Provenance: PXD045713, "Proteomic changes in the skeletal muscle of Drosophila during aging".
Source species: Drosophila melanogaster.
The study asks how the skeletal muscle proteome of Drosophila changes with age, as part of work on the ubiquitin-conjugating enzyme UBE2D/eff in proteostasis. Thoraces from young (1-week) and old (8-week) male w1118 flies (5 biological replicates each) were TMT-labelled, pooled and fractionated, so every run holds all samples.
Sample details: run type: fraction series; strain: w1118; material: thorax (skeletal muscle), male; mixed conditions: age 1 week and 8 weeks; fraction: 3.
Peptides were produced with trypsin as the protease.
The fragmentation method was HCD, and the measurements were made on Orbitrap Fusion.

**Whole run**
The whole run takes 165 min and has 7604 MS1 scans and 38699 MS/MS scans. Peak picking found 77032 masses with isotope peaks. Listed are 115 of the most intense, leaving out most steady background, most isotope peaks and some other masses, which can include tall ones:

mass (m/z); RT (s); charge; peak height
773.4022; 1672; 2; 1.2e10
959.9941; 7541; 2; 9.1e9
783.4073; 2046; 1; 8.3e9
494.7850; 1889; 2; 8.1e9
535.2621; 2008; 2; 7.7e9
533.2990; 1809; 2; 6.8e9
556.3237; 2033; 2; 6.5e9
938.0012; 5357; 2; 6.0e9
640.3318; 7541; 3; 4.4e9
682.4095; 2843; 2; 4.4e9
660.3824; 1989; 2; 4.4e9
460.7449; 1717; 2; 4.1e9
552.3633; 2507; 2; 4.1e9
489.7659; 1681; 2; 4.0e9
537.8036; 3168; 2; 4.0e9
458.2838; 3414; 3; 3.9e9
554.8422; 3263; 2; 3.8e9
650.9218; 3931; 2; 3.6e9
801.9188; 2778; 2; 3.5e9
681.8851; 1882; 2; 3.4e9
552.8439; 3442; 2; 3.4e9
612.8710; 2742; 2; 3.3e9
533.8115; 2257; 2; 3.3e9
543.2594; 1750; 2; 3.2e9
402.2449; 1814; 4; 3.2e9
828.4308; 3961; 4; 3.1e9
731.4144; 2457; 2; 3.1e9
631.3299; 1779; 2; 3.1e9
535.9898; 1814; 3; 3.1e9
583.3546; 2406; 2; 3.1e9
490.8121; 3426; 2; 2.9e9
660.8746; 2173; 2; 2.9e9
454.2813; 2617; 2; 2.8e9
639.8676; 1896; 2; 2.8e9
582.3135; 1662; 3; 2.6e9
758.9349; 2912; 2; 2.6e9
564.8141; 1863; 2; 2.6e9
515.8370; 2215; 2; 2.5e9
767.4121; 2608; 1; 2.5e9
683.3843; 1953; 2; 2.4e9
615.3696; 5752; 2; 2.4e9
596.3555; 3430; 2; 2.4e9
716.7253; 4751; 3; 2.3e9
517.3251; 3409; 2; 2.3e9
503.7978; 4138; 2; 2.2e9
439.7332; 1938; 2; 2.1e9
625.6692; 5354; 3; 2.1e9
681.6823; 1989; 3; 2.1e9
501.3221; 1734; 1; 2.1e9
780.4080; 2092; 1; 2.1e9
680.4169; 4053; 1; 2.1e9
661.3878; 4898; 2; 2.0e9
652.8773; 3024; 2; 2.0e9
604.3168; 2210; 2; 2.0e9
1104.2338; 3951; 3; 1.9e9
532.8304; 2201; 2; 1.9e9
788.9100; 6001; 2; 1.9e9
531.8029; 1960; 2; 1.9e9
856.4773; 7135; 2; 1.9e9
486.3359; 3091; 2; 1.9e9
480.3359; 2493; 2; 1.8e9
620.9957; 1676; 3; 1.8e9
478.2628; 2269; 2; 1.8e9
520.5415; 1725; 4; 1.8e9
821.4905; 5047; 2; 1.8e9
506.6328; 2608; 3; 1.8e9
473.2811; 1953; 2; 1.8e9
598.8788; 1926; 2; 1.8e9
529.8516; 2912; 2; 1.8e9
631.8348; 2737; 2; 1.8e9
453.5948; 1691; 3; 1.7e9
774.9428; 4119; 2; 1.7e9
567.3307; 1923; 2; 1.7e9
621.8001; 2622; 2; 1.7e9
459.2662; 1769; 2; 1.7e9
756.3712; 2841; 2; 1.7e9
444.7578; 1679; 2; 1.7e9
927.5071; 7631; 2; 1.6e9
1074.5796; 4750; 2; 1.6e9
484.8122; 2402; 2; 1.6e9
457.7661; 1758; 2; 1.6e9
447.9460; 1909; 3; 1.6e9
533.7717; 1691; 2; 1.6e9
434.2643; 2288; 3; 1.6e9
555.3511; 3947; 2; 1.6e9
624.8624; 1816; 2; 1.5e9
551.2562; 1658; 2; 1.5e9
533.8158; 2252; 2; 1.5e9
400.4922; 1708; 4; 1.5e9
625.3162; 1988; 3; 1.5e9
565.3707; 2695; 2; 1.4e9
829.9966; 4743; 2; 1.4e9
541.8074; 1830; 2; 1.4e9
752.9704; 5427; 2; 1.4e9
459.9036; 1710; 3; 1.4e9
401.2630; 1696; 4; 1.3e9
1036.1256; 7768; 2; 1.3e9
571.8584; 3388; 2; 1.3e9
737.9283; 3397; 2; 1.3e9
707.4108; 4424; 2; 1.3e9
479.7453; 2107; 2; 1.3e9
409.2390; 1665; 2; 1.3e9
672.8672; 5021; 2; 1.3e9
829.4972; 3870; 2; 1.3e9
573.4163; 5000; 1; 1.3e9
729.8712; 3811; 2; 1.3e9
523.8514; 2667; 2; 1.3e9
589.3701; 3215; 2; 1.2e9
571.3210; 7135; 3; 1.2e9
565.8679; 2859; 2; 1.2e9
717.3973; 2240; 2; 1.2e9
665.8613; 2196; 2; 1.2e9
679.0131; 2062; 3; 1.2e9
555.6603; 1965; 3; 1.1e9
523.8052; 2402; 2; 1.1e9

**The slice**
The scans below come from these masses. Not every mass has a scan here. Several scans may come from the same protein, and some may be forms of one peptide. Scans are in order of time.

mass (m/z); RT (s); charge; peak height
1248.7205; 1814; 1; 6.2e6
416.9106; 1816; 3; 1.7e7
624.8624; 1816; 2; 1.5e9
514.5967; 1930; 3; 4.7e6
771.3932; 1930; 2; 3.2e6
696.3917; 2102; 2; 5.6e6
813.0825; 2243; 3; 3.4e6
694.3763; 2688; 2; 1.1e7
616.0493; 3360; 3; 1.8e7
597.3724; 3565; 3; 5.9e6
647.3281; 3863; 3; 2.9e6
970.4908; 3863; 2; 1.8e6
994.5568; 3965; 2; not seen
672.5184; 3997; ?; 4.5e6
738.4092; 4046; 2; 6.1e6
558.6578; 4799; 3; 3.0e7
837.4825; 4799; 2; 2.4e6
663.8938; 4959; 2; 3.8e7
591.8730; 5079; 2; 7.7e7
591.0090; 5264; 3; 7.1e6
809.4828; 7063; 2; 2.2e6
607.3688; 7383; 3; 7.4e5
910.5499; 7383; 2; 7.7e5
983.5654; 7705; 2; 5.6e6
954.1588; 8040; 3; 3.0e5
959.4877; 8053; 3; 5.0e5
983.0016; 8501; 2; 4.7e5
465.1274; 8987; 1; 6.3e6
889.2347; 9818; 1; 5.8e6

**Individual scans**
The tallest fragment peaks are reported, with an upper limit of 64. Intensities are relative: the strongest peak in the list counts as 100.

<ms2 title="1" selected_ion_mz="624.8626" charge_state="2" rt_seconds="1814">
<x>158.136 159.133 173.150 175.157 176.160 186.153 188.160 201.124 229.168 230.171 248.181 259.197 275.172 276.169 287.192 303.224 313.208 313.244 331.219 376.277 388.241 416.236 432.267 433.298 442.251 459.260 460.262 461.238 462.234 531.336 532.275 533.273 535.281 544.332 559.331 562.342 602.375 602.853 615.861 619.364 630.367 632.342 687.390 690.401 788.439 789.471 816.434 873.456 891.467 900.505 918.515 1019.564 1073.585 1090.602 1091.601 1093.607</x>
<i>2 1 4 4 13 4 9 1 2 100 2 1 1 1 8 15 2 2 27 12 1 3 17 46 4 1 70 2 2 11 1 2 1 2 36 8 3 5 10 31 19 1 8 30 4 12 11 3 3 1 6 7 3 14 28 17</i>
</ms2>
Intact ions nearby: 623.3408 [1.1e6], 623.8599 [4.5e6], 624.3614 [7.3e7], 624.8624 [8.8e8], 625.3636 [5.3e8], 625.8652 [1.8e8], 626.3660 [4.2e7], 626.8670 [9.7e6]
What it could be:
1. [+229.1629]-TEVAGEGK[+229.1629] (99%)
Source protein: Probable enoyl-CoA hydratase, mitochondrial (Echs1, Q7JR58)
Identified fragments:
- whole tag, 230.171
- a1, 303.224
- b1, 331.219
- y1, 376.277
- a2, 432.267
- y2, 433.298
- b2-H2O, 442.251
- b2, 460.262
- a3, 531.336
- y3-H2O, 544.332
- b3, 559.331
- y3, 562.342
- a4, 602.375
- prec-H2O^2, 615.861
- y4, 619.364
- b4, 630.367
- b5, 687.390
- y5, 690.401
- a6, 788.439
- y6, 789.471
- b6, 816.434
- b7, 873.456
- y7-H2O, 900.505
- y7, 918.515

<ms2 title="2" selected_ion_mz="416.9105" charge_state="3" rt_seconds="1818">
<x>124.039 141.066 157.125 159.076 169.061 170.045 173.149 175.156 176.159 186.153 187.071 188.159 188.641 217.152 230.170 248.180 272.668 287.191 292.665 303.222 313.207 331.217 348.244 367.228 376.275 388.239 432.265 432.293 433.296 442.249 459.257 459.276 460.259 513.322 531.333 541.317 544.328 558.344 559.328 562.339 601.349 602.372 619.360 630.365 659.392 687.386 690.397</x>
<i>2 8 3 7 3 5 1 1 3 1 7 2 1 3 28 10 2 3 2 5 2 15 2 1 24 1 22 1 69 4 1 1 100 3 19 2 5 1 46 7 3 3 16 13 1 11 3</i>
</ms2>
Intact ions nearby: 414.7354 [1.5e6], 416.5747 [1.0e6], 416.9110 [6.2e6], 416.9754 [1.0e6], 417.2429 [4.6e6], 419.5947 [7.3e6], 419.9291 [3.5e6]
The same neutral mass as scan 1, in a different charge state and at about the same time. The peaks in common include that scan's b3, b4, b5, y1, y2, y3, y4 and y5.
What it could be:
1. [+229.1629]-TEVAGEGK[+229.1629] (99%)
Source protein: Probable enoyl-CoA hydratase, mitochondrial (Echs1, Q7JR58)
Identified fragments:
- internal-GE-CO, 159.076
- internal-GE-H2O, 169.061
- internal-GE, 187.071
- y1^2, 188.641
- y2^2, 217.152
- whole tag, 230.170
- y3-H2O^2, 272.668
- a1, 303.222
- b1, 331.217
- y1, 376.275
- a2, 432.265
- y2, 433.296
- b2-H2O, 442.249
- b2, 460.259
- a3, 531.333
- b3-H2O, 541.317
- y3-H2O, 544.328
- b3, 559.328
- y3, 562.339
- y4-H2O, 601.349
- a4, 602.372
- y4, 619.360
- b4, 630.365
- a5, 659.392
- b5, 687.386
- y5, 690.397

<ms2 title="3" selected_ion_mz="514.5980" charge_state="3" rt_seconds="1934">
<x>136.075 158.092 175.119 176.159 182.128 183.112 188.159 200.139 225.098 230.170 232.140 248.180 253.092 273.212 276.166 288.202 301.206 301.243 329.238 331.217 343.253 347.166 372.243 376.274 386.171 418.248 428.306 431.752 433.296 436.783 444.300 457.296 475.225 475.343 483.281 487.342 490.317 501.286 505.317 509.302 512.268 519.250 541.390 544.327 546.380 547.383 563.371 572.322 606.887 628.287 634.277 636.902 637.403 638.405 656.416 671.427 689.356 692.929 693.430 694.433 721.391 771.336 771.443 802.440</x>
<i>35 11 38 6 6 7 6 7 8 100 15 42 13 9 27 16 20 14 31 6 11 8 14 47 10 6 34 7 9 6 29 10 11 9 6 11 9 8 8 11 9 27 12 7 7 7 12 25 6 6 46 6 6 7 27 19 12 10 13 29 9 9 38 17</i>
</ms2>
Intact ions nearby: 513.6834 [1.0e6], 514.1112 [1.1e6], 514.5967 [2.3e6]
What it could be:
1. [+229.1629]-VVLDDHDNETR (99%)
Source protein: Intermembrane lipid transfer protein Vps13D (Vps13D, Q9VU08)
Identified fragments:
- y1-NH3, 158.092
- y1, 175.119
- whole tag, 230.170
- y2, 276.166
- a1, 301.243
- b1, 329.238
- y6^2, 386.171
- b2, 428.306
- b7^2, 512.268
- y4, 519.250
- b3, 541.390
- y5, 634.277
- b4-H2O, 638.405
- b4, 656.416
- y6, 771.336
- b5, 771.443

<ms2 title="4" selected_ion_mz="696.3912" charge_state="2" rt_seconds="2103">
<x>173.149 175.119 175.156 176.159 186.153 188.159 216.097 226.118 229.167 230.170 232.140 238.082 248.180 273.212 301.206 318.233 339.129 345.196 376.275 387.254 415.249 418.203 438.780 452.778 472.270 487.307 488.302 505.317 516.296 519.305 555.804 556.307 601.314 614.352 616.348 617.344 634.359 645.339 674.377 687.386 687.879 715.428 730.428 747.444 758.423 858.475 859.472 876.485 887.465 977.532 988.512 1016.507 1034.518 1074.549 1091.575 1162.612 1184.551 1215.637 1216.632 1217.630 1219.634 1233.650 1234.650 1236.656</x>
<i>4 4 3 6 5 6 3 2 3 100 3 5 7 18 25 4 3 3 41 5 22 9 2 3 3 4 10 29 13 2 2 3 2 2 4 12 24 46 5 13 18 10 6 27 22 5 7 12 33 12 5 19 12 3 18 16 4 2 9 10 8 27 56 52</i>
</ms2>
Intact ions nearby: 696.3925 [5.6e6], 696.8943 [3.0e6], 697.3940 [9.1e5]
What it could be:
1. [+229.1629]-ANTELEEK[+229.1629] (99%)
Source protein: Tropomyosin-2 (Tm2, P09491)
Identified fragments:
- internal-NT, 216.097
- whole tag, 230.170
- a1, 273.212
- b1, 301.206
- y1, 376.275
- a2, 387.254
- b2, 415.249
- y2-H2O, 487.307
- a3, 488.302
- y2, 505.317
- b3, 516.296
- y3-H2O, 616.348
- a4, 617.344
- y3, 634.359
- b4, 645.339
- prec-H2O^2, 687.386
- prec-NH3^2, 687.879
- a5, 730.428
- y4, 747.444
- b5, 758.423
- y5-H2O, 858.475
- a6, 859.472
- y5, 876.485
- b6, 887.465
- y6, 977.532
- a7, 988.512
- b7, 1016.507
- y7-NH3, 1074.549
- y7, 1091.575

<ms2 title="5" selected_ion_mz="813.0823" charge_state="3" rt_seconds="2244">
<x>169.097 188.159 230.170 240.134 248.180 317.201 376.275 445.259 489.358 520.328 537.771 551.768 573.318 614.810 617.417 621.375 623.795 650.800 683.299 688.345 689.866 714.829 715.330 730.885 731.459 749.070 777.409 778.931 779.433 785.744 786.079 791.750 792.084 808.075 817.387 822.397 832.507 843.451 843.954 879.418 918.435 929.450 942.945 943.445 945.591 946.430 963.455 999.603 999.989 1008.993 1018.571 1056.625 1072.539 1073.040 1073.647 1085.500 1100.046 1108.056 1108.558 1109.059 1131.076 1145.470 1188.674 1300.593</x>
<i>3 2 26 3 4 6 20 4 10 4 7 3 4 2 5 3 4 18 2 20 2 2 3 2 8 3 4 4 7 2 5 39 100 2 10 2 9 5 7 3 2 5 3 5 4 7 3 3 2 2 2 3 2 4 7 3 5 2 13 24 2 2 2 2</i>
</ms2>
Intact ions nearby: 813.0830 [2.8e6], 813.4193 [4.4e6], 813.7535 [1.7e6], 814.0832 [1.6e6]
What it could be:
1. [+229.1629]-SQQDEERM[+15.9949]DQLTNQLK[+229.1629] (99%)
Source protein: Tropomyosin-2 (Tm2, P09491)
Identified fragments:
- whole tag, 230.170
- b1, 317.201
- y1, 376.275
- b2, 445.259
- y2, 489.358
- b7^2, 551.768
- b3, 573.318
- y3, 617.417
- b4, 688.345
- y4, 731.459
- prec-CH4SO^3, 791.750
- prec-CH4SO^3 M+1, 792.084
- b5, 817.387
- y5, 832.507
- a6, 918.435
- y6, 945.591
- b6, 946.430
- y7-NH3, 1056.625
- y7, 1073.647
- b7-NH3, 1085.500
- y8, 1188.674
- b9-CH4SO, 1300.593

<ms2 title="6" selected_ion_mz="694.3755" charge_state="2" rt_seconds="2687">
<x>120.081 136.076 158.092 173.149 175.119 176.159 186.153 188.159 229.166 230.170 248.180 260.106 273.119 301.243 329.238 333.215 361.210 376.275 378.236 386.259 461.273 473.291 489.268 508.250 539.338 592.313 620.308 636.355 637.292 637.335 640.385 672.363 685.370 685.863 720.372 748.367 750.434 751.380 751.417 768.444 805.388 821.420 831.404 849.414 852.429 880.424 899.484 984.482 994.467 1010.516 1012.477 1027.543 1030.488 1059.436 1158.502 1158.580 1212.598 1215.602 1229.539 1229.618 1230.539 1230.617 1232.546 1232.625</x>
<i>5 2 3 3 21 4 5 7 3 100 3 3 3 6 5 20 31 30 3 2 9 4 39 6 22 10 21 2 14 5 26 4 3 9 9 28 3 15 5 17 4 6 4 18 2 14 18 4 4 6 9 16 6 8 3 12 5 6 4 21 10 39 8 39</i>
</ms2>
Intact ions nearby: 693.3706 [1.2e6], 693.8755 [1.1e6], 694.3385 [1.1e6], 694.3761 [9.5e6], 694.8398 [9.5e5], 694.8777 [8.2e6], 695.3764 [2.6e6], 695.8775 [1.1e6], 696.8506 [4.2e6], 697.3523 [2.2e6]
What it could be:
1. [+229.1629]-MQMQTYK[+229.1629] (99%)
Source protein: Ras-like protein 2 (Ras64B, P04388)
Identified fragments:
- imm(Y), 136.076
- whole tag, 230.170
- internal-QM, 260.106
- a1, 333.215
- b1, 361.210
- y1, 376.275
- a2, 461.273
- b2, 489.268
- y2, 539.338
- a3, 592.313
- b3, 620.308
- y3, 640.385
- prec-H2O^2, 685.370
- prec-NH3^2, 685.863
- a4, 720.372
- b4, 748.367
- y4-H2O, 750.434
- y4-NH3, 751.417
- y4, 768.444
- a5, 821.420
- b5-H2O, 831.404
- b5, 849.414
- y5, 899.484
- a6, 984.482
- b6-H2O, 994.467
- y6-NH3, 1010.516
- b6, 1012.477
- y6, 1027.543
Another precursor seems to contribute: [+229.1629]-VGSYDEFADR (2+), giving y1 175.119, b2 386.259, b3 473.291, y4 508.250, b4 636.355, y5 637.292, b5 751.380, b6 880.424, y9 1059.436

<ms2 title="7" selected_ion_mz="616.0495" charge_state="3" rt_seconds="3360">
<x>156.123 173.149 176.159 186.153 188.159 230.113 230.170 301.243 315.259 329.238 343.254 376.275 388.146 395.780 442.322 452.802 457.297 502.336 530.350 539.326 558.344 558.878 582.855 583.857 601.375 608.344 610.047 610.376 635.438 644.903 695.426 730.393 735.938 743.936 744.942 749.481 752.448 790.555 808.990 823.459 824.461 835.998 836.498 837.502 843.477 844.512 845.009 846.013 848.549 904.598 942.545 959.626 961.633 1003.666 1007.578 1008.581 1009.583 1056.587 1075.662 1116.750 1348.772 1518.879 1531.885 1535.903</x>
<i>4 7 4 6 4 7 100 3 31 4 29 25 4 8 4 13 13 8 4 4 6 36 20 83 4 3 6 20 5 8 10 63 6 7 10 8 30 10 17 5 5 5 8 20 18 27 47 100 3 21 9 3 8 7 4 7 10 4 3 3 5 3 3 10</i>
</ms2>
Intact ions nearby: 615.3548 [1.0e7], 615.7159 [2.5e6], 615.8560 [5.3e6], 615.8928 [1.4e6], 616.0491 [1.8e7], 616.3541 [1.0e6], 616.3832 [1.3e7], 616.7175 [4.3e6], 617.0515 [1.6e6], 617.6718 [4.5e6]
What it could be:
1. [+229.1629]-INTGDLVNGK[+229.1629]K[+229.1629] (99%)
Source protein: Peroxiredoxin-5 (Prx5, Q960M4)
Identified fragments:
- whole tag, 230.170
- a1, 315.259
- b1, 343.254
- y1, 376.275
- internal-NTGD, 388.146
- y3^2, 395.780
- y4^2, 452.802
- b2, 457.297
- y5^2, 502.336
- a3, 530.350
- b3, 558.344
- y6^2, 558.878
- prec-H2O^3, 610.047
- prec-NH3^3, 610.376
- y8^2, 644.903
- y9^2, 695.426
- b5, 730.393
- b10^2, 735.938
- y10-NH3^2, 743.936
- y10^2, 752.448
- y3, 790.555
- b6, 843.477
- y4, 904.598
- b7, 942.545
- y5, 1003.666
- b8, 1056.587
- y6, 1116.750

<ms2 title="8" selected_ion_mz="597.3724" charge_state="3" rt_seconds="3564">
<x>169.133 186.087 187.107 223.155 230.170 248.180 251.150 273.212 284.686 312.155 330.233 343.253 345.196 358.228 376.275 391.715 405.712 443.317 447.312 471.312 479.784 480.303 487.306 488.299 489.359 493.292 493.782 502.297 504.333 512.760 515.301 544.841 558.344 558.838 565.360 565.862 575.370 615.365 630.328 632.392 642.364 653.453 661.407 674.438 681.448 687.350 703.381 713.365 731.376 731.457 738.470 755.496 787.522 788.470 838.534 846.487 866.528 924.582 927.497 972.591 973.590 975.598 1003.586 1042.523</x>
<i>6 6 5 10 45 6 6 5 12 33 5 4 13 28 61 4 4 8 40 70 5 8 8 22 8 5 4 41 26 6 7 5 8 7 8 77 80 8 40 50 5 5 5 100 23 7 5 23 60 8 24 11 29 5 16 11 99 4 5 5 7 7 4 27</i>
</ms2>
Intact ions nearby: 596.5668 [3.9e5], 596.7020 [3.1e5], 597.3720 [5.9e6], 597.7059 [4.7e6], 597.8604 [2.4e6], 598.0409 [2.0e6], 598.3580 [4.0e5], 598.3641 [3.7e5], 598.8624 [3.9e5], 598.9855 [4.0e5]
What it could be:
1. [+229.1629]-QIPIGQHIVAQK[+229.1629] (99%)
Source protein: Intermembrane lipid transfer protein Vps13D (Vps13D, Q9VU08)
Identified fragments:
- internal-GQ, 186.087
- internal-HI-CO, 223.155
- whole tag, 230.170
- internal-HI, 251.150
- a1, 330.233
- b1, 358.228
- y1, 376.275
- a2, 443.317
- b2, 471.312
- y2-NH3, 487.306
- b7-H2O^2, 493.292
- b7-NH3^2, 493.782
- b7^2, 502.297
- y2, 504.333
- y3-NH3, 558.344
- b8^2, 558.838
- y3, 575.370
- a4, 653.453
- y4, 674.438
- b4, 681.448
- b5, 738.470
- y5, 787.522
- a6, 838.534
- b6, 866.528
- y6, 924.582
- a7, 975.598
- b7, 1003.586

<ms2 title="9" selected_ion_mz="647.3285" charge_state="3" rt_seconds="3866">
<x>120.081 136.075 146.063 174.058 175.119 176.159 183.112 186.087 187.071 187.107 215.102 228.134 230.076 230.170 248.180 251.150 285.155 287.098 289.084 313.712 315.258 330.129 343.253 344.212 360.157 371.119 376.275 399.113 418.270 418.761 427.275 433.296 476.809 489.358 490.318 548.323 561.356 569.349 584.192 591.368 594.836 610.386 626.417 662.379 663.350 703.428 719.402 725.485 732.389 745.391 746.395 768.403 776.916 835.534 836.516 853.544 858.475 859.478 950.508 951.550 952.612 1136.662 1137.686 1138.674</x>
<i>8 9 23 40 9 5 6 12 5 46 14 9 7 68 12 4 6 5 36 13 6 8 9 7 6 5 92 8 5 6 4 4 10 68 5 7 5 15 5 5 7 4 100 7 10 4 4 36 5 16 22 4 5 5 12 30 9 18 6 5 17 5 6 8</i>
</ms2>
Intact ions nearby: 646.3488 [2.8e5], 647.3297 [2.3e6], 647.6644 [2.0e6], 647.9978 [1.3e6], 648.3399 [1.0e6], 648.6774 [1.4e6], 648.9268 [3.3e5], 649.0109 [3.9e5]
What it could be:
1. [+42.0106]-MDVDNGEGQVQVHLK[+229.1629] (99%)
Source protein: Ribosome biogenesis protein WDR12 homolog (CG6724, Q9VKQ3)
Identified fragments:
- a1, 146.063
- b1, 174.058
- internal-GQ, 186.087
- internal-GE, 187.071
- internal-DV-CO, 187.107
- internal-DV, 215.102
- internal-QV, 228.134
- internal-DN, 230.076
- whole tag, 230.170
- internal-HL, 251.150
- internal-GQV, 285.155
- internal-DNG, 287.098
- b2, 289.084
- y3^2, 313.712
- internal-DVD, 330.129
- a3, 360.157
- y1, 376.275
- y5-NH3^2, 418.761
- y5^2, 427.275
- y6^2, 476.809
- y2, 489.358
- y8^2, 569.349
- y3, 626.417
- y10^2, 662.379
- y11^2, 719.402
- y4, 725.485
- y12-NH3^2, 768.403
- y12^2, 776.916
- y5-NH3, 836.516
- y5, 853.544
- y6, 952.612
- y8, 1137.686

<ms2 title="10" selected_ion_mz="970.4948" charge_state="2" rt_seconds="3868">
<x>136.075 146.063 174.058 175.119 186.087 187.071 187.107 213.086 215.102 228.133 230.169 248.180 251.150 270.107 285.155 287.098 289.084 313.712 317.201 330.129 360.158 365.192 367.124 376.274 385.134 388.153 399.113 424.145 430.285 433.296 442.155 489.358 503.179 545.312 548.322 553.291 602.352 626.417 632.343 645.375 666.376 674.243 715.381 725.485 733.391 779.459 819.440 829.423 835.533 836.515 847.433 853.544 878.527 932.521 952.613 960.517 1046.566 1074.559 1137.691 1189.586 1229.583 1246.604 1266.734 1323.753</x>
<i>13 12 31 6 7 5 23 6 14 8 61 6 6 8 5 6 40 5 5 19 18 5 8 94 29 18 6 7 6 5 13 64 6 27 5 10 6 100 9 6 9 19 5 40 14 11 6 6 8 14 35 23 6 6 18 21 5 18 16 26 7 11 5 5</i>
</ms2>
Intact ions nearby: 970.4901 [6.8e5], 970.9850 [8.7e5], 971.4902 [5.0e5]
Same neutral mass as scan 9, at another charge and at about the same time. The peaks in common include that scan's b2, y1, y2, y3, y4, y5, y6 and y8.
What it could be:
1. [+42.0106]-MDVDNGEGQVQVHLK[+229.1629] (90%)
Source protein: Ribosome biogenesis protein WDR12 homolog (CG6724, Q9VKQ3)
Identified fragments:
- a1, 146.063
- b1, 174.058
- internal-GQ, 186.087
- internal-GE, 187.071
- internal-DV-CO, 187.107
- internal-DV, 215.102
- internal-QV, 228.133
- whole tag, 230.169
- internal-HL, 251.150
- internal-GQV, 285.155
- internal-DNG, 287.098
- b2, 289.084
- internal-DVD, 330.129
- a3, 360.158
- internal-QVH, 365.192
- y1, 376.274
- b3, 388.153
- y2, 489.358
- b4, 503.179
- y3, 626.417
- b6, 674.243
- y4, 725.485
- y5-NH3, 836.515
- y5, 853.544
- y6, 952.613
- y8, 1137.691
- y9, 1266.734
- y10, 1323.753

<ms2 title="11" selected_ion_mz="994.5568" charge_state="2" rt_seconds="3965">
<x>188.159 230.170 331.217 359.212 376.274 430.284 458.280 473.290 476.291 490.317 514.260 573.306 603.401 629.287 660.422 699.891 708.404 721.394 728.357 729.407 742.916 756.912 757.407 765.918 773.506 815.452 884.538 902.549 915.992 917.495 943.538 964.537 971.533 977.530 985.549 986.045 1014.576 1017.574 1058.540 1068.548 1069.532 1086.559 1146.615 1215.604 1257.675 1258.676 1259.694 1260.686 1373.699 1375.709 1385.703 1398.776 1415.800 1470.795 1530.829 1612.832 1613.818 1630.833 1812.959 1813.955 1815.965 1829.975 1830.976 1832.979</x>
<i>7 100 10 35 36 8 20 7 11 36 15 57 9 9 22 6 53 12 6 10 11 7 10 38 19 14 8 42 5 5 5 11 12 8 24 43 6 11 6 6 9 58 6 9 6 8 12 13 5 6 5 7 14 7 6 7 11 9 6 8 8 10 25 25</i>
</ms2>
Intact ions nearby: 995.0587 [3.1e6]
What it could be:
1. [+229.1629]-EVDRLEDELGINK[+229.1629] (99%)
Source protein: a variant or close relative of Tropomyosin-2 (Tm2, P09491)
Identified fragments:
- whole tag, 230.170
- a1, 331.217
- b1, 359.212
- y1, 376.274
- a2, 430.284
- b2, 458.280
- y2-NH3, 473.290
- y2, 490.317
- internal-DRLE, 514.260
- b3, 573.306
- y3, 603.401
- y4, 660.422
- y10-NH3^2, 699.891
- y10^2, 708.404
- b4, 729.407
- y11-H2O^2, 756.912
- y11-NH3^2, 757.407
- y11^2, 765.918
- y5, 773.506
- y12^2, 815.452
- y6-H2O, 884.538
- y6, 902.549
- a6, 943.538
- b6, 971.533
- prec-H2O^2, 985.549
- prec-NH3^2, 986.045
- y7, 1017.574
- b7-H2O, 1068.548
- b7-NH3, 1069.532
- b7, 1086.559
- y8, 1146.615
- b8, 1215.604
- y9, 1259.694
- b10, 1385.703
- y10-NH3, 1398.776
- y10, 1415.800
- y11, 1530.829
- b12, 1612.832

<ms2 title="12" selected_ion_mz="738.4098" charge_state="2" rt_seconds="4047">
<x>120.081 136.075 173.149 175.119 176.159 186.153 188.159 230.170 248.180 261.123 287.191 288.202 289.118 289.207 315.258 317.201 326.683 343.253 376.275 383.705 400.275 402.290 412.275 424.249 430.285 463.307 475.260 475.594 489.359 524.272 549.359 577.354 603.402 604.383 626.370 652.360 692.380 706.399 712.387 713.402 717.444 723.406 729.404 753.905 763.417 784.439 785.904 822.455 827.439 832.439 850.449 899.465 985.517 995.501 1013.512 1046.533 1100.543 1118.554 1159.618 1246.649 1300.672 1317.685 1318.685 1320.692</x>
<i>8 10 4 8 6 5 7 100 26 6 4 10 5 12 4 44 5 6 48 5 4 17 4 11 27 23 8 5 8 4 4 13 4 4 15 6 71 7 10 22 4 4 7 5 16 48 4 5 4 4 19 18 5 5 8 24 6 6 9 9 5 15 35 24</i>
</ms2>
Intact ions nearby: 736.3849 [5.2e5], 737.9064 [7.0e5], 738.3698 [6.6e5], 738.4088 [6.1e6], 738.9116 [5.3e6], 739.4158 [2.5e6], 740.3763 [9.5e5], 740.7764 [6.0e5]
What it could be:
1. [+229.1629]-SIFDASYSK[+229.1629] (99%)
Source protein: Ribosome biogenesis protein WDR12 homolog (CG6724, Q9VKQ3)
Identified fragments:
- imm(F), 120.081
- imm(Y), 136.075
- whole tag, 230.170
- a1, 289.207
- b1, 317.201
- y1, 376.275
- a2, 402.290
- b2-H2O, 412.275
- b2, 430.285
- y2, 463.307
- a3, 549.359
- b3, 577.354
- y3, 626.370
- b4, 692.380
- y4, 713.402
- prec-H2O^2, 729.404
- b5, 763.417
- y5, 784.439
- a6, 822.455
- b6-H2O, 832.439
- b6, 850.449
- y6, 899.465
- a7, 985.517
- b7-H2O, 995.501
- b7, 1013.512
- y7, 1046.533
- b8, 1100.543
- y8, 1159.618

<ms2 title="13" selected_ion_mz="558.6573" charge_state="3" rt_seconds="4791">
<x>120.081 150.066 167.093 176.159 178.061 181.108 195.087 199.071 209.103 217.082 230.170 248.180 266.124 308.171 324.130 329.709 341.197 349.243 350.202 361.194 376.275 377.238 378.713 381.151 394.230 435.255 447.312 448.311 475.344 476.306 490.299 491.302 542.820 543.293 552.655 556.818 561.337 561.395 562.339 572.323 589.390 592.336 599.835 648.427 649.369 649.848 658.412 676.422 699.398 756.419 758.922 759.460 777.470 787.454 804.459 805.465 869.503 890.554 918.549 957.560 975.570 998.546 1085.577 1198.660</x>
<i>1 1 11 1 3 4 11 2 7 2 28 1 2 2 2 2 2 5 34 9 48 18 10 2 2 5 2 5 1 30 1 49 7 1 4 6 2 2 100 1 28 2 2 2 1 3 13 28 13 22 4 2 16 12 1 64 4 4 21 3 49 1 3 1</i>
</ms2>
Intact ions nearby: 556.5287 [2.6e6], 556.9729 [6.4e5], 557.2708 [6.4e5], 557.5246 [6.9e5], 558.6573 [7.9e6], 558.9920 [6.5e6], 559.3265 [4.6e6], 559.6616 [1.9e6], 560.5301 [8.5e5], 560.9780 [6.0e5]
What it could be:
1. [+229.1629]-FVLSELGHADK[+229.1629] (99%)
Source protein: Glutathione synthetase (Gss2, Q86B44)
Identified fragments:
- imm(F), 120.081
- internal-GH-CO, 167.093
- internal-HA-CO, 181.108
- internal-GH, 195.087
- internal-SE-H2O, 199.071
- internal-HA, 209.103
- internal-SE, 217.082
- whole tag, 230.170
- internal-GHA, 266.124
- internal-LGH, 308.171
- internal-HAD, 324.130
- y4-H2O^2, 341.197
- a1, 349.243
- y4^2, 350.202
- y1, 376.275
- b1, 377.238
- y5^2, 378.713
- internal-GHAD, 381.151
- y6^2, 435.255
- a2, 448.311
- b2, 476.306
- y2, 491.302
- y8^2, 543.293
- prec-H2O^3, 552.655
- b8^2, 556.818
- a3, 561.395
- y3, 562.339
- b3, 589.390
- b9^2, 592.336
- y9^2, 599.835
- a4, 648.427
- y10^2, 649.369
- b10^2, 649.848
- b4-H2O, 658.412
- b4, 676.422
- y4, 699.398
- y5, 756.419
- a5, 777.470
- b5-H2O, 787.454
- b5, 805.465
- y6, 869.503
- a6, 890.554
- b6, 918.549
- b7-H2O, 957.560
- b7, 975.570
- y7, 998.546
- y8, 1085.577
- y9, 1198.660

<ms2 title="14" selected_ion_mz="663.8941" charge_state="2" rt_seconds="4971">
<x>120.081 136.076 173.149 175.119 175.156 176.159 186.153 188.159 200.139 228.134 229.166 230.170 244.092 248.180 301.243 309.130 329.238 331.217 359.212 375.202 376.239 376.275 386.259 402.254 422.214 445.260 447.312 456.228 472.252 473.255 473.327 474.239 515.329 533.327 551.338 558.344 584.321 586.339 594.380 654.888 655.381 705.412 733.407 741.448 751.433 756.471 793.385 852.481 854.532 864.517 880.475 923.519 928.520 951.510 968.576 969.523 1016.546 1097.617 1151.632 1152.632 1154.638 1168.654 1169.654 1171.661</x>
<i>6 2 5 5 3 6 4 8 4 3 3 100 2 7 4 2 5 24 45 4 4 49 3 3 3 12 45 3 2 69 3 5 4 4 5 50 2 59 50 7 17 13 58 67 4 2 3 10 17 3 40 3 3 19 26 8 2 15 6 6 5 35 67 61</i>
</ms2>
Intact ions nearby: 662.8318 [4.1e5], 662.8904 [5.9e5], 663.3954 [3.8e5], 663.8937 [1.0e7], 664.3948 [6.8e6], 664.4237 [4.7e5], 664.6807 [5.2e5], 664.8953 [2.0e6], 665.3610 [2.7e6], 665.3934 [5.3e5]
What it could be:
1. [+229.1629]-ENIFFAK[+229.1629] (99%)
Source protein: Ubiquitin carboxyl-terminal hydrolase (Uch-L5, Q9XZ61)
Identified fragments:
- imm(F), 120.081
- internal-NI-CO, 200.139
- internal-NI, 228.134
- whole tag, 230.170
- a1, 331.217
- b1, 359.212
- internal-NIF, 375.202
- y1, 376.275
- a2, 445.260
- y2, 447.312
- b2-NH3, 456.228
- b2, 473.255
- a3, 558.344
- b3, 586.339
- y3, 594.380
- prec-H2O^2, 654.888
- prec-NH3^2, 655.381
- a4, 705.412
- b4, 733.407
- y4, 741.448
- a5, 852.481
- y5, 854.532
- b5, 880.475
- a6, 923.519
- b6, 951.510
- y6, 968.576

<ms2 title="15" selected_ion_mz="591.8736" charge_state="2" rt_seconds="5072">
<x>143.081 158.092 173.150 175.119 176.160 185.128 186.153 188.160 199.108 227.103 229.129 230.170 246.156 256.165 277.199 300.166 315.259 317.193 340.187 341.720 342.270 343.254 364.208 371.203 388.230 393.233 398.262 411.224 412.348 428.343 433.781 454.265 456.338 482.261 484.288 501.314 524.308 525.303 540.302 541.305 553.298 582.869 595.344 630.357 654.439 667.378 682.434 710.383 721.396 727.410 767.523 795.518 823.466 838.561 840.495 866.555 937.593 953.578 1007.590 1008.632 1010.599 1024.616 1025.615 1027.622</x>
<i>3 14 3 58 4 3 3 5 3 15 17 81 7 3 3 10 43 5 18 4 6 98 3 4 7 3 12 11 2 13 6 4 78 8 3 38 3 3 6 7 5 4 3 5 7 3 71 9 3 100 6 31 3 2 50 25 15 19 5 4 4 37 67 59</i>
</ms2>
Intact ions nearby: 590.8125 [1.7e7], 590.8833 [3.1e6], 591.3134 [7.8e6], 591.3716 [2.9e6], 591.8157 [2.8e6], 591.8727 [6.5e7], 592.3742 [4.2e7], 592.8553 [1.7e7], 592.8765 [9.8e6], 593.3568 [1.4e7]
What it could be:
1. [+229.1629]-LLPELAAAR (99%)
Source protein: FGGY carbohydrate kinase domain-containing protein (Dmel\CG11594, Q9VZJ8)
Identified fragments:
- internal-AA, 143.081
- y1-NH3, 158.092
- y1, 175.119
- internal-LA, 185.128
- internal-PE-CO, 199.108
- internal-PE, 227.103
- y2-NH3, 229.129
- whole tag, 230.170
- y2, 246.156
- internal-LAA, 256.165
- y3-NH3, 300.166
- a1, 315.259
- y3, 317.193
- internal-LPE, 340.187
- b1, 343.254
- y7^2, 364.208
- y4-NH3, 371.203
- y4, 388.230
- internal-PELA, 411.224
- a2, 428.343
- b2, 456.338
- internal-PELAA, 482.261
- y5-NH3, 484.288
- y5, 501.314
- internal-PELAAA, 553.298
- prec-H2O^2, 582.869
- y6, 630.357
- a4, 654.439
- b4, 682.434
- y7-NH3, 710.383
- y7, 727.410
- a5, 767.523
- b5, 795.518
- y8-NH3, 823.466
- a6, 838.561
- y8, 840.495
- b6, 866.555
- b7, 937.593
- b8, 1008.632

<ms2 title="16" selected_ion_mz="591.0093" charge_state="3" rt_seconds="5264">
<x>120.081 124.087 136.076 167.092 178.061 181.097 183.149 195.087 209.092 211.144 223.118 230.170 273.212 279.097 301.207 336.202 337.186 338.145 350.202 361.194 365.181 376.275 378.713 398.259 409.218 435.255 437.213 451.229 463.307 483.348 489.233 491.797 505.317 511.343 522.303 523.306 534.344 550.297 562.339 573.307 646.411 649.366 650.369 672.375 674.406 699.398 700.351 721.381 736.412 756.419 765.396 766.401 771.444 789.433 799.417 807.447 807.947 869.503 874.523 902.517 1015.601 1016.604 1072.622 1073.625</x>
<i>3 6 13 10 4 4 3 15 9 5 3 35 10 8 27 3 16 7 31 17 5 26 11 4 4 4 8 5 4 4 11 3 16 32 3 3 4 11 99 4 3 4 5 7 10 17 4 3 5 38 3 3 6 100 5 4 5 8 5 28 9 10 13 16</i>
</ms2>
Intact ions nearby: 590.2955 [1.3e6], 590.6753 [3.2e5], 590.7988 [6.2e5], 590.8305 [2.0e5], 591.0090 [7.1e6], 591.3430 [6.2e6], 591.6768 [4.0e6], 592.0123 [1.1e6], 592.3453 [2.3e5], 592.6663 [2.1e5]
What it could be:
1. [+229.1629]-APLYDLLGHGEK[+229.1629] (99%)
Source protein: Ribosome biogenesis protein WDR12 homolog (CG6724, Q9VKQ3)
Identified fragments:
- imm(Y), 136.076
- internal-GH-CO, 167.092
- internal-PL-CO, 183.149
- internal-GH, 195.087
- internal-PL, 211.144
- whole tag, 230.170
- a1, 273.212
- internal-YD, 279.097
- b1, 301.207
- y4^2, 350.202
- y1, 376.275
- y5^2, 378.713
- b2, 398.259
- y6^2, 435.255
- a3, 483.348
- internal-PLYD, 489.233
- y7^2, 491.797
- y2, 505.317
- b3, 511.343
- y3, 562.339
- a4, 646.411
- b4, 674.406
- y4, 699.398
- y5, 756.419
- b5, 789.433
- y6, 869.503
- a6, 874.523
- b6, 902.517
- b7, 1015.601
- b7 M+1, 1016.604
- b8, 1072.622
- b8 M+1, 1073.625

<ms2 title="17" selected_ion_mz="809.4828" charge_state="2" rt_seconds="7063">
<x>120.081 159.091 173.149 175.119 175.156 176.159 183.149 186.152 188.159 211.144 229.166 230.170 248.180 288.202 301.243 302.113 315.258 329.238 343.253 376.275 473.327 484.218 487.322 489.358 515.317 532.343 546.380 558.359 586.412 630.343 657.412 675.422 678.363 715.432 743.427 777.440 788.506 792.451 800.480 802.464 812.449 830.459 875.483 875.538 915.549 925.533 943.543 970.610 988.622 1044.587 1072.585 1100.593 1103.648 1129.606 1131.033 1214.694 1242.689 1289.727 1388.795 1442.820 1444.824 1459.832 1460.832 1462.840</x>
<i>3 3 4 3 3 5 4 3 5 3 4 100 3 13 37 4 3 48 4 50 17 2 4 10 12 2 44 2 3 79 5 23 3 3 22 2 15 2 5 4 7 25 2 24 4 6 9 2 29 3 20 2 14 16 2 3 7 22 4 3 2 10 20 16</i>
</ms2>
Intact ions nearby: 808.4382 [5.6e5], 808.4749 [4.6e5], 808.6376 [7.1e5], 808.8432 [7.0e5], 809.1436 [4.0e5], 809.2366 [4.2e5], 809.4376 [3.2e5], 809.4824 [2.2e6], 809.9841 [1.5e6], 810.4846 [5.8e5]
What it could be:
1. [+229.1629]-VWDLSLEGIK[+229.1629] (99%)
Source protein: Ribosome biogenesis protein WDR12 homolog (CG6724, Q9VKQ3)
Identified fragments:
- imm(W), 159.091
- whole tag, 230.170
- a1, 301.243
- internal-WD, 302.113
- b1, 329.238
- y1, 376.275
- a2, 487.322
- y2, 489.358
- b2, 515.317
- y3, 546.380
- b3, 630.343
- y4-H2O, 657.412
- y4, 675.422
- a4, 715.432
- b4, 743.427
- y5, 788.506
- prec-H2O^2, 800.480
- a5, 802.464
- b5-H2O, 812.449
- b5, 830.459
- y6, 875.538
- a6, 915.549
- b6-H2O, 925.533
- b6, 943.543
- y7-H2O, 970.610
- y7, 988.622
- a7, 1044.587
- b7, 1072.585
- y8, 1103.648
- b8, 1129.606
- a9, 1214.694
- b9, 1242.689
- y9, 1289.727

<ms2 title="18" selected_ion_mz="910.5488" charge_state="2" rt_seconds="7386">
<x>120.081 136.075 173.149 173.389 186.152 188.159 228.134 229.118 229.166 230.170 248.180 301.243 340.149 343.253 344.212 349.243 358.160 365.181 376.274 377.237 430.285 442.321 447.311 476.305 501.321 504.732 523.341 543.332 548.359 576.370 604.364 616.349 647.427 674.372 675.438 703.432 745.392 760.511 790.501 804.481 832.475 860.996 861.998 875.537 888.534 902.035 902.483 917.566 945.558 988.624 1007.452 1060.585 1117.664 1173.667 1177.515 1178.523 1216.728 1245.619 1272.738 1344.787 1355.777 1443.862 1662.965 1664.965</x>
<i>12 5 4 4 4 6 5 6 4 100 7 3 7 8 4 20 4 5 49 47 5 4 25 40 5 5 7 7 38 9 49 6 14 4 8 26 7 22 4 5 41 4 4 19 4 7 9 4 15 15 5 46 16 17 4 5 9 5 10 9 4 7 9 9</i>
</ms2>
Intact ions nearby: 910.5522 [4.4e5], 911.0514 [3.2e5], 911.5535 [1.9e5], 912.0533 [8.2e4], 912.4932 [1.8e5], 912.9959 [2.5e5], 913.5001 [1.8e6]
What it could be:
1. [+229.1629]-FVQVEIDLVTAK[+229.1629] (99%)
Source protein: Tropomyosin-2 (Tm2, P09491)
Identified fragments:
- imm(F), 120.081
- internal-VQ, 228.134
- internal-VE, 229.118
- whole tag, 230.170
- internal-EID-H2O, 340.149
- a1, 349.243
- internal-EID, 358.160
- y1, 376.274
- b1, 377.237
- y2-NH3, 430.285
- y2, 447.311
- b2, 476.305
- y3, 548.359
- a3, 576.370
- b3, 604.364
- y4, 647.427
- a4, 675.438
- b4, 703.432
- y5, 760.511
- a5, 804.481
- b5, 832.475
- y6, 875.537
- prec-NH3^2, 902.035
- a6, 917.566
- b6, 945.558
- y7, 988.624
- b7, 1060.585
- y8, 1117.664
- b8, 1173.667
- y9, 1216.728
- b9, 1272.738
- y10, 1344.787
- b10-H2O, 1355.777
- y11, 1443.862

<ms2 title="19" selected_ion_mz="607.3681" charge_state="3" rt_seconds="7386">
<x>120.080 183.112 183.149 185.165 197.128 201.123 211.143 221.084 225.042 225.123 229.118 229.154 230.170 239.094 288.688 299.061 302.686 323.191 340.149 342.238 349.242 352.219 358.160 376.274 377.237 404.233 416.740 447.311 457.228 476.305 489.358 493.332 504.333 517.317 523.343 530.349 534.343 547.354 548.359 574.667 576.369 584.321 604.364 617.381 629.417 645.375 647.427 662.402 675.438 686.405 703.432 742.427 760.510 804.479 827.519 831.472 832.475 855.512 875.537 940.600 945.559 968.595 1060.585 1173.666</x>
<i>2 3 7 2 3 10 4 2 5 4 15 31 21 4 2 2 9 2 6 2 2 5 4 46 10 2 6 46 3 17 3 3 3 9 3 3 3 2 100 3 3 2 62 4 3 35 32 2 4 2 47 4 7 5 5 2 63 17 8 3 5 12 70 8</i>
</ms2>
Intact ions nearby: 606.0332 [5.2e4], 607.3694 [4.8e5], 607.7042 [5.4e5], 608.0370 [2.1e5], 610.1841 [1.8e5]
Same neutral mass as scan 18, at another charge and at about the same time. The peaks in common include scan 18's b7, b8, y1, y2, y3, y4, y5 and y6.
What it could be:
1. [+229.1629]-FVQVEIDLVTAK[+229.1629] (99%)
Source protein: Tropomyosin-2 (Tm2, P09491)
Identified fragments:
- imm(F), 120.080
- internal-VT-H2O, 183.112
- internal-VT, 201.123
- internal-VE, 229.118
- whole tag, 230.170
- internal-EID-H2O, 340.149
- a1, 349.242
- internal-EID, 358.160
- y1, 376.274
- b1, 377.237
- y2, 447.311
- internal-VEID, 457.228
- b2, 476.305
- y3-H2O, 530.349
- y3, 548.359
- a3, 576.369
- b3, 604.364
- y4-H2O, 629.417
- y4, 647.427
- a4, 675.438
- b4-NH3, 686.405
- b4, 703.432
- y5, 760.510
- a5, 804.479
- b5, 832.475
- y6, 875.537
- b6, 945.559
- b7, 1060.585
- b8, 1173.666

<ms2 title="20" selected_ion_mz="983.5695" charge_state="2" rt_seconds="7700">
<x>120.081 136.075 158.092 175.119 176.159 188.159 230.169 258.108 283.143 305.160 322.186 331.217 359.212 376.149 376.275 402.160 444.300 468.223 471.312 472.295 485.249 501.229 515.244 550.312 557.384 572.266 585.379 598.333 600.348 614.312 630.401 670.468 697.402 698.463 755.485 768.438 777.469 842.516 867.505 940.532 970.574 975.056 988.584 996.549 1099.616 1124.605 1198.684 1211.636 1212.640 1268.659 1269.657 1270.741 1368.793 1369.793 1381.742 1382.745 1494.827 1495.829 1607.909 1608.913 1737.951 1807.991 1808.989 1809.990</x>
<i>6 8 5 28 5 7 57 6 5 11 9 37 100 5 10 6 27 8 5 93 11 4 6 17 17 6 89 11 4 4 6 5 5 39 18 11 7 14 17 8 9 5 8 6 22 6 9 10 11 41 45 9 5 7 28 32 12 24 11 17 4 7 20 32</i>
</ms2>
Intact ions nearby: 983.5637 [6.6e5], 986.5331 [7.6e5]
What it could be:
1. [+229.1629]-ELLLGSQEVAVIYFR (90%)
Source protein: Glutathione synthetase (Gss2, Q86B44)
Identified fragments:
- imm(F), 120.081
- imm(Y), 136.075
- y1-NH3, 158.092
- y1, 175.119
- whole tag, 230.169
- internal-QE, 258.108
- y2-NH3, 305.160
- y2, 322.186
- a1, 331.217
- b1, 359.212
- internal-GSQE, 402.160
- a2, 444.300
- y3-NH3, 468.223
- b2, 472.295
- y3, 485.249
- a3, 557.384
- b3, 585.379
- y4, 598.333
- a4, 670.468
- y5, 697.402
- b4, 698.463
- b5, 755.485
- y6, 768.438
- b6, 842.516
- y7, 867.505
- b7, 970.574
- prec-NH3^2, 975.056
- y8, 996.549
- b8, 1099.616
- y9, 1124.605
- b9, 1198.684
- y10, 1211.636
- y10 M+1, 1212.640
- y11, 1268.659
- y11 M+1, 1269.657
- b11, 1368.793
- b11 M+1, 1369.793
- y12, 1381.742
- y12 M+1, 1382.745
- y13, 1494.827
- y14, 1607.909
- y14 M+1, 1608.913

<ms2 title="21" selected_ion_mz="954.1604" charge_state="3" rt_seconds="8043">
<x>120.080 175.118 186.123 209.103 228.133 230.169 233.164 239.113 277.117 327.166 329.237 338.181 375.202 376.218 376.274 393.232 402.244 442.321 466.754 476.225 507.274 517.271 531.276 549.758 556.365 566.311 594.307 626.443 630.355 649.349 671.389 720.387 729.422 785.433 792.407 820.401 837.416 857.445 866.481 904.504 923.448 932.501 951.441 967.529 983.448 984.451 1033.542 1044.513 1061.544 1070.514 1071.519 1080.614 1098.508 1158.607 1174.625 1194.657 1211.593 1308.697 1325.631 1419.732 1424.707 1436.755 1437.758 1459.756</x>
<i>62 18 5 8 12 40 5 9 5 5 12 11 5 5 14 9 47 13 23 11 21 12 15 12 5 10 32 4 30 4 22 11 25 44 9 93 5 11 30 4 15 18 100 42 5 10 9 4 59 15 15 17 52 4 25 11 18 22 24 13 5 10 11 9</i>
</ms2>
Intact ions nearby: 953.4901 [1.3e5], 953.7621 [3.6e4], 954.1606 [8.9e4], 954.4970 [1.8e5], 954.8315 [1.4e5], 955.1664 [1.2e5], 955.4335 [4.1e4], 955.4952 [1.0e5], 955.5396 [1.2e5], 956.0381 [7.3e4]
What it could be:
1. [+229.1629]-YNSPEMFLNVQNNITHVLDQVR (99%)
Source protein: COP9 signalosome complex subunit 3 (CSN3, Q8SYG2)
Identified fragments:
- imm(F), 120.080
- y1, 175.118
- internal-LN, 228.133
- whole tag, 230.169
- internal-TH, 239.113
- internal-THV, 338.181
- internal-FLN, 375.202
- b1, 393.232
- y3, 402.244
- b2, 507.274
- y4, 517.271
- a3, 566.311
- b3, 594.307
- y5, 630.355
- y6, 729.422
- a5, 792.407
- b5, 820.401
- y7, 866.481
- a6, 923.448
- b6, 951.441
- y8, 967.529
- a7, 1070.514
- a7 M+1, 1071.519
- y9, 1080.614
- b7, 1098.508
- y10, 1194.657
- b8, 1211.593
- y11, 1308.697
- b9, 1325.631
- y12-NH3, 1419.732
- b10, 1424.707
- y12, 1436.755
- y12 M+1, 1437.758

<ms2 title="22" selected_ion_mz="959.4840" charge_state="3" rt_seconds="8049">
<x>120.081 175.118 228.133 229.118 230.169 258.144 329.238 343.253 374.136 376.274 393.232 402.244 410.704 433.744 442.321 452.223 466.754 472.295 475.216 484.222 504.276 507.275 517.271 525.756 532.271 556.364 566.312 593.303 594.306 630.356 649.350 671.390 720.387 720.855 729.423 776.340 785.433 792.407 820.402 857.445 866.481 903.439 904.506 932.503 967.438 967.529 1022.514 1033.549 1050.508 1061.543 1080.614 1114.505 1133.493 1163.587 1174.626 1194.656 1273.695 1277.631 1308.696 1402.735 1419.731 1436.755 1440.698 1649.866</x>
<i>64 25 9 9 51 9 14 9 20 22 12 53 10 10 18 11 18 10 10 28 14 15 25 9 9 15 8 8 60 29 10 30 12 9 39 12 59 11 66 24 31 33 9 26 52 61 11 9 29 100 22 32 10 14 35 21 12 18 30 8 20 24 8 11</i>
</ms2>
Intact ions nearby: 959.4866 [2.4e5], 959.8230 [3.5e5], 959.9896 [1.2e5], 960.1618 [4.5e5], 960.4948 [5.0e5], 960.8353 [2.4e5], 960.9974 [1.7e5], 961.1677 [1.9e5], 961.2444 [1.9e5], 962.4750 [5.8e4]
Relative to scan 21, this peptide measures about 15.97 Da heavier. Shared peaks include scan 21's y5, y6, y7, y8, y9, y10, y11 and y12. Shifted by that mass: scan 21's b10 to 1440.698.
What it could be:
1. [+229.1629]-YNSPEM[+15.9949]FLNVQNNITHVLDQVR (90%)
Source protein: COP9 signalosome complex subunit 3 (CSN3, Q8SYG2)
Identified fragments:
- imm(F), 120.081
- y1, 175.118
- internal-LN, 228.133
- internal-LD, 229.118
- whole tag, 230.169
- internal-PEM[+15.9949], 374.136
- b1, 393.232
- y3, 402.244
- y7^2, 433.744
- b2, 507.275
- y4, 517.271
- a3, 566.312
- b3, 594.306
- y5, 630.356
- y6, 729.423
- a5, 792.407
- b5, 820.402
- y7, 866.481
- b6-CH4SO, 903.439
- b6, 967.438
- y8, 967.529
- b7-CH4SO, 1050.508
- y9, 1080.614
- b7, 1114.505
- b8-CH4SO, 1163.587
- y10, 1194.656
- b9-CH4SO, 1277.631
- y11, 1308.696
- y12-NH3, 1419.731
- y12, 1436.755
- b10, 1440.698
- y14, 1649.866

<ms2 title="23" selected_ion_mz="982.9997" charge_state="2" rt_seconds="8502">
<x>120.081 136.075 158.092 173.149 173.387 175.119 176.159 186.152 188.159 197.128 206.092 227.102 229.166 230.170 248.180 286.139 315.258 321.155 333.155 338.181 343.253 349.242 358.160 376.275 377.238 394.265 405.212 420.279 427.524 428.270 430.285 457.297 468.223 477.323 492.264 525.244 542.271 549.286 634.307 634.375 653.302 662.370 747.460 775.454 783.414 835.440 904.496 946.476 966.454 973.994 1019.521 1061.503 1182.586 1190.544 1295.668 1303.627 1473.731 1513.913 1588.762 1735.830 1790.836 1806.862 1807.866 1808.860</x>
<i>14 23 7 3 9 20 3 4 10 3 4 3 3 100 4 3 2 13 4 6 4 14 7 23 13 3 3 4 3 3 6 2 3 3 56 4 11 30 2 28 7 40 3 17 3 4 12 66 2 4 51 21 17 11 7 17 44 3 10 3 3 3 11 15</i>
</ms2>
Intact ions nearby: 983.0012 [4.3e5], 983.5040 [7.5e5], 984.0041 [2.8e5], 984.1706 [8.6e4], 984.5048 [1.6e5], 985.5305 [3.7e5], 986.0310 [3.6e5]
What it could be:
1. [+229.1629]-FDGIIEDYLQGFYR (99%)
Source protein: Aminopeptidase (superdeath, Q7KRW4)
Identified fragments:
- imm(F), 120.081
- imm(Y), 136.075
- y1-NH3, 158.092
- y1, 175.119
- whole tag, 230.170
- internal-DGI, 286.139
- y2-NH3, 321.155
- internal-QGF, 333.155
- y2, 338.181
- a1, 349.242
- internal-IED, 358.160
- b1, 377.238
- internal-YLQ, 405.212
- y3-NH3, 468.223
- b2, 492.264
- y4-NH3, 525.244
- y4, 542.271
- b3, 549.286
- a4, 634.375
- y5-NH3, 653.302
- b4, 662.370
- a5, 747.460
- b5, 775.454
- y6, 783.414
- b6, 904.496
- y7, 946.476
- prec-H2O^2, 973.994
- b7, 1019.521
- y8, 1061.503
- b8, 1182.586
- y9, 1190.544
- b9, 1295.668
- y10, 1303.627
- y12, 1473.731
- y13, 1588.762

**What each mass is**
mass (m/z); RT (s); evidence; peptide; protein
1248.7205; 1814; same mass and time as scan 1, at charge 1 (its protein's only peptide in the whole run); [+229.1629]-TEVAGEGK[+229.1629]; Echs1 (rests on one peptide)
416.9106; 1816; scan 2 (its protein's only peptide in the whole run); [+229.1629]-TEVAGEGK[+229.1629]; Echs1 (rests on one peptide)
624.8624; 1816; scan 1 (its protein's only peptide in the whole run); [+229.1629]-TEVAGEGK[+229.1629]; Echs1 (rests on one peptide)
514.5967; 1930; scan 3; [+229.1629]-VVLDDHDNETR; Vps13D
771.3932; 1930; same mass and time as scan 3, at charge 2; [+229.1629]-VVLDDHDNETR; Vps13D
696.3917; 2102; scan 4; [+229.1629]-ANTELEEK[+229.1629]; Tm2
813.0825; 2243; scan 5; [+229.1629]-SQQDEERM[+15.9949]DQLTNQLK[+229.1629]; Tm2
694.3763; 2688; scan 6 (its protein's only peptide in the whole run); [+229.1629]-MQMQTYK[+229.1629]; Ras64B (rests on one peptide)
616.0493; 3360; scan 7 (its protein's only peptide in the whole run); [+229.1629]-INTGDLVNGK[+229.1629]K[+229.1629]; Prx5 (rests on one peptide)
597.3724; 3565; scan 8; [+229.1629]-QIPIGQHIVAQK[+229.1629]; Vps13D
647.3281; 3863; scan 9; [+42.0106]-MDVDNGEGQVQVHLK[+229.1629]; CG6724
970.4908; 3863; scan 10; [+42.0106]-MDVDNGEGQVQVHLK[+229.1629]; CG6724
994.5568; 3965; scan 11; [+229.1629]-EVDRLEDELGINK[+229.1629]; a variant or close relative of Tm2
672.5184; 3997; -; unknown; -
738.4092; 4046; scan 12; [+229.1629]-SIFDASYSK[+229.1629]; CG6724
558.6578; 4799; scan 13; [+229.1629]-FVLSELGHADK[+229.1629]; Gss2
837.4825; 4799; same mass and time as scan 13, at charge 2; [+229.1629]-FVLSELGHADK[+229.1629]; Gss2
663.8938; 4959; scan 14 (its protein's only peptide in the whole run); [+229.1629]-ENIFFAK[+229.1629]; Uch-L5 (rests on one peptide)
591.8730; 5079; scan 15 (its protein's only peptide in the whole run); [+229.1629]-LLPELAAAR; FGGY carbohydrate kinase domain-containing protein (Q9VZJ8) (rests on one peptide)
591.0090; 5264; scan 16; [+229.1629]-APLYDLLGHGEK[+229.1629]; CG6724
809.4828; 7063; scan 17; [+229.1629]-VWDLSLEGIK[+229.1629]; CG6724
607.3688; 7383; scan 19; [+229.1629]-FVQVEIDLVTAK[+229.1629]; Tm2
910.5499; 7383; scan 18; [+229.1629]-FVQVEIDLVTAK[+229.1629]; Tm2
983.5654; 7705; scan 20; [+229.1629]-ELLLGSQEVAVIYFR; Gss2
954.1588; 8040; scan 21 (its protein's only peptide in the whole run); [+229.1629]-YNSPEMFLNVQNNITHVLDQVR; CSN3 (rests on one peptide)
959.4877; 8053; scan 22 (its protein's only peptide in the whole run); [+229.1629]-YNSPEM[+15.9949]FLNVQNNITHVLDQVR; CSN3 (rests on one peptide)
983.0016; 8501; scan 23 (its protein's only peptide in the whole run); [+229.1629]-FDGIIEDYLQGFYR; superdeath (rests on one peptide)
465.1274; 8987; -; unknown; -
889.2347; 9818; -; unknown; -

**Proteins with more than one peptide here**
- Scans 3 and 8: 2 peptides of Intermembrane lipid transfer protein Vps13D (Vps13D, Q9VU08). These scans cover residues 3291-3302 and 3660-3670 of its 3919 residues.
- Scans 4, 5, 11, 18 and 19: 4 peptides of Tropomyosin-2 (Tm2, P09491) or of its close relatives.
- Scans 9, 10, 12, 16 and 17: 4 peptides of Ribosome biogenesis protein WDR12 homolog (CG6724, Q9VKQ3). These scans cover residues 1-15, 277-286, 294-302 and 372-383 of its 420 residues.
- Scans 13 and 20: 2 peptides of Glutathione synthetase (Gss2, Q86B44). These scans cover residues 241-251 and 331-345 of its 562 residues.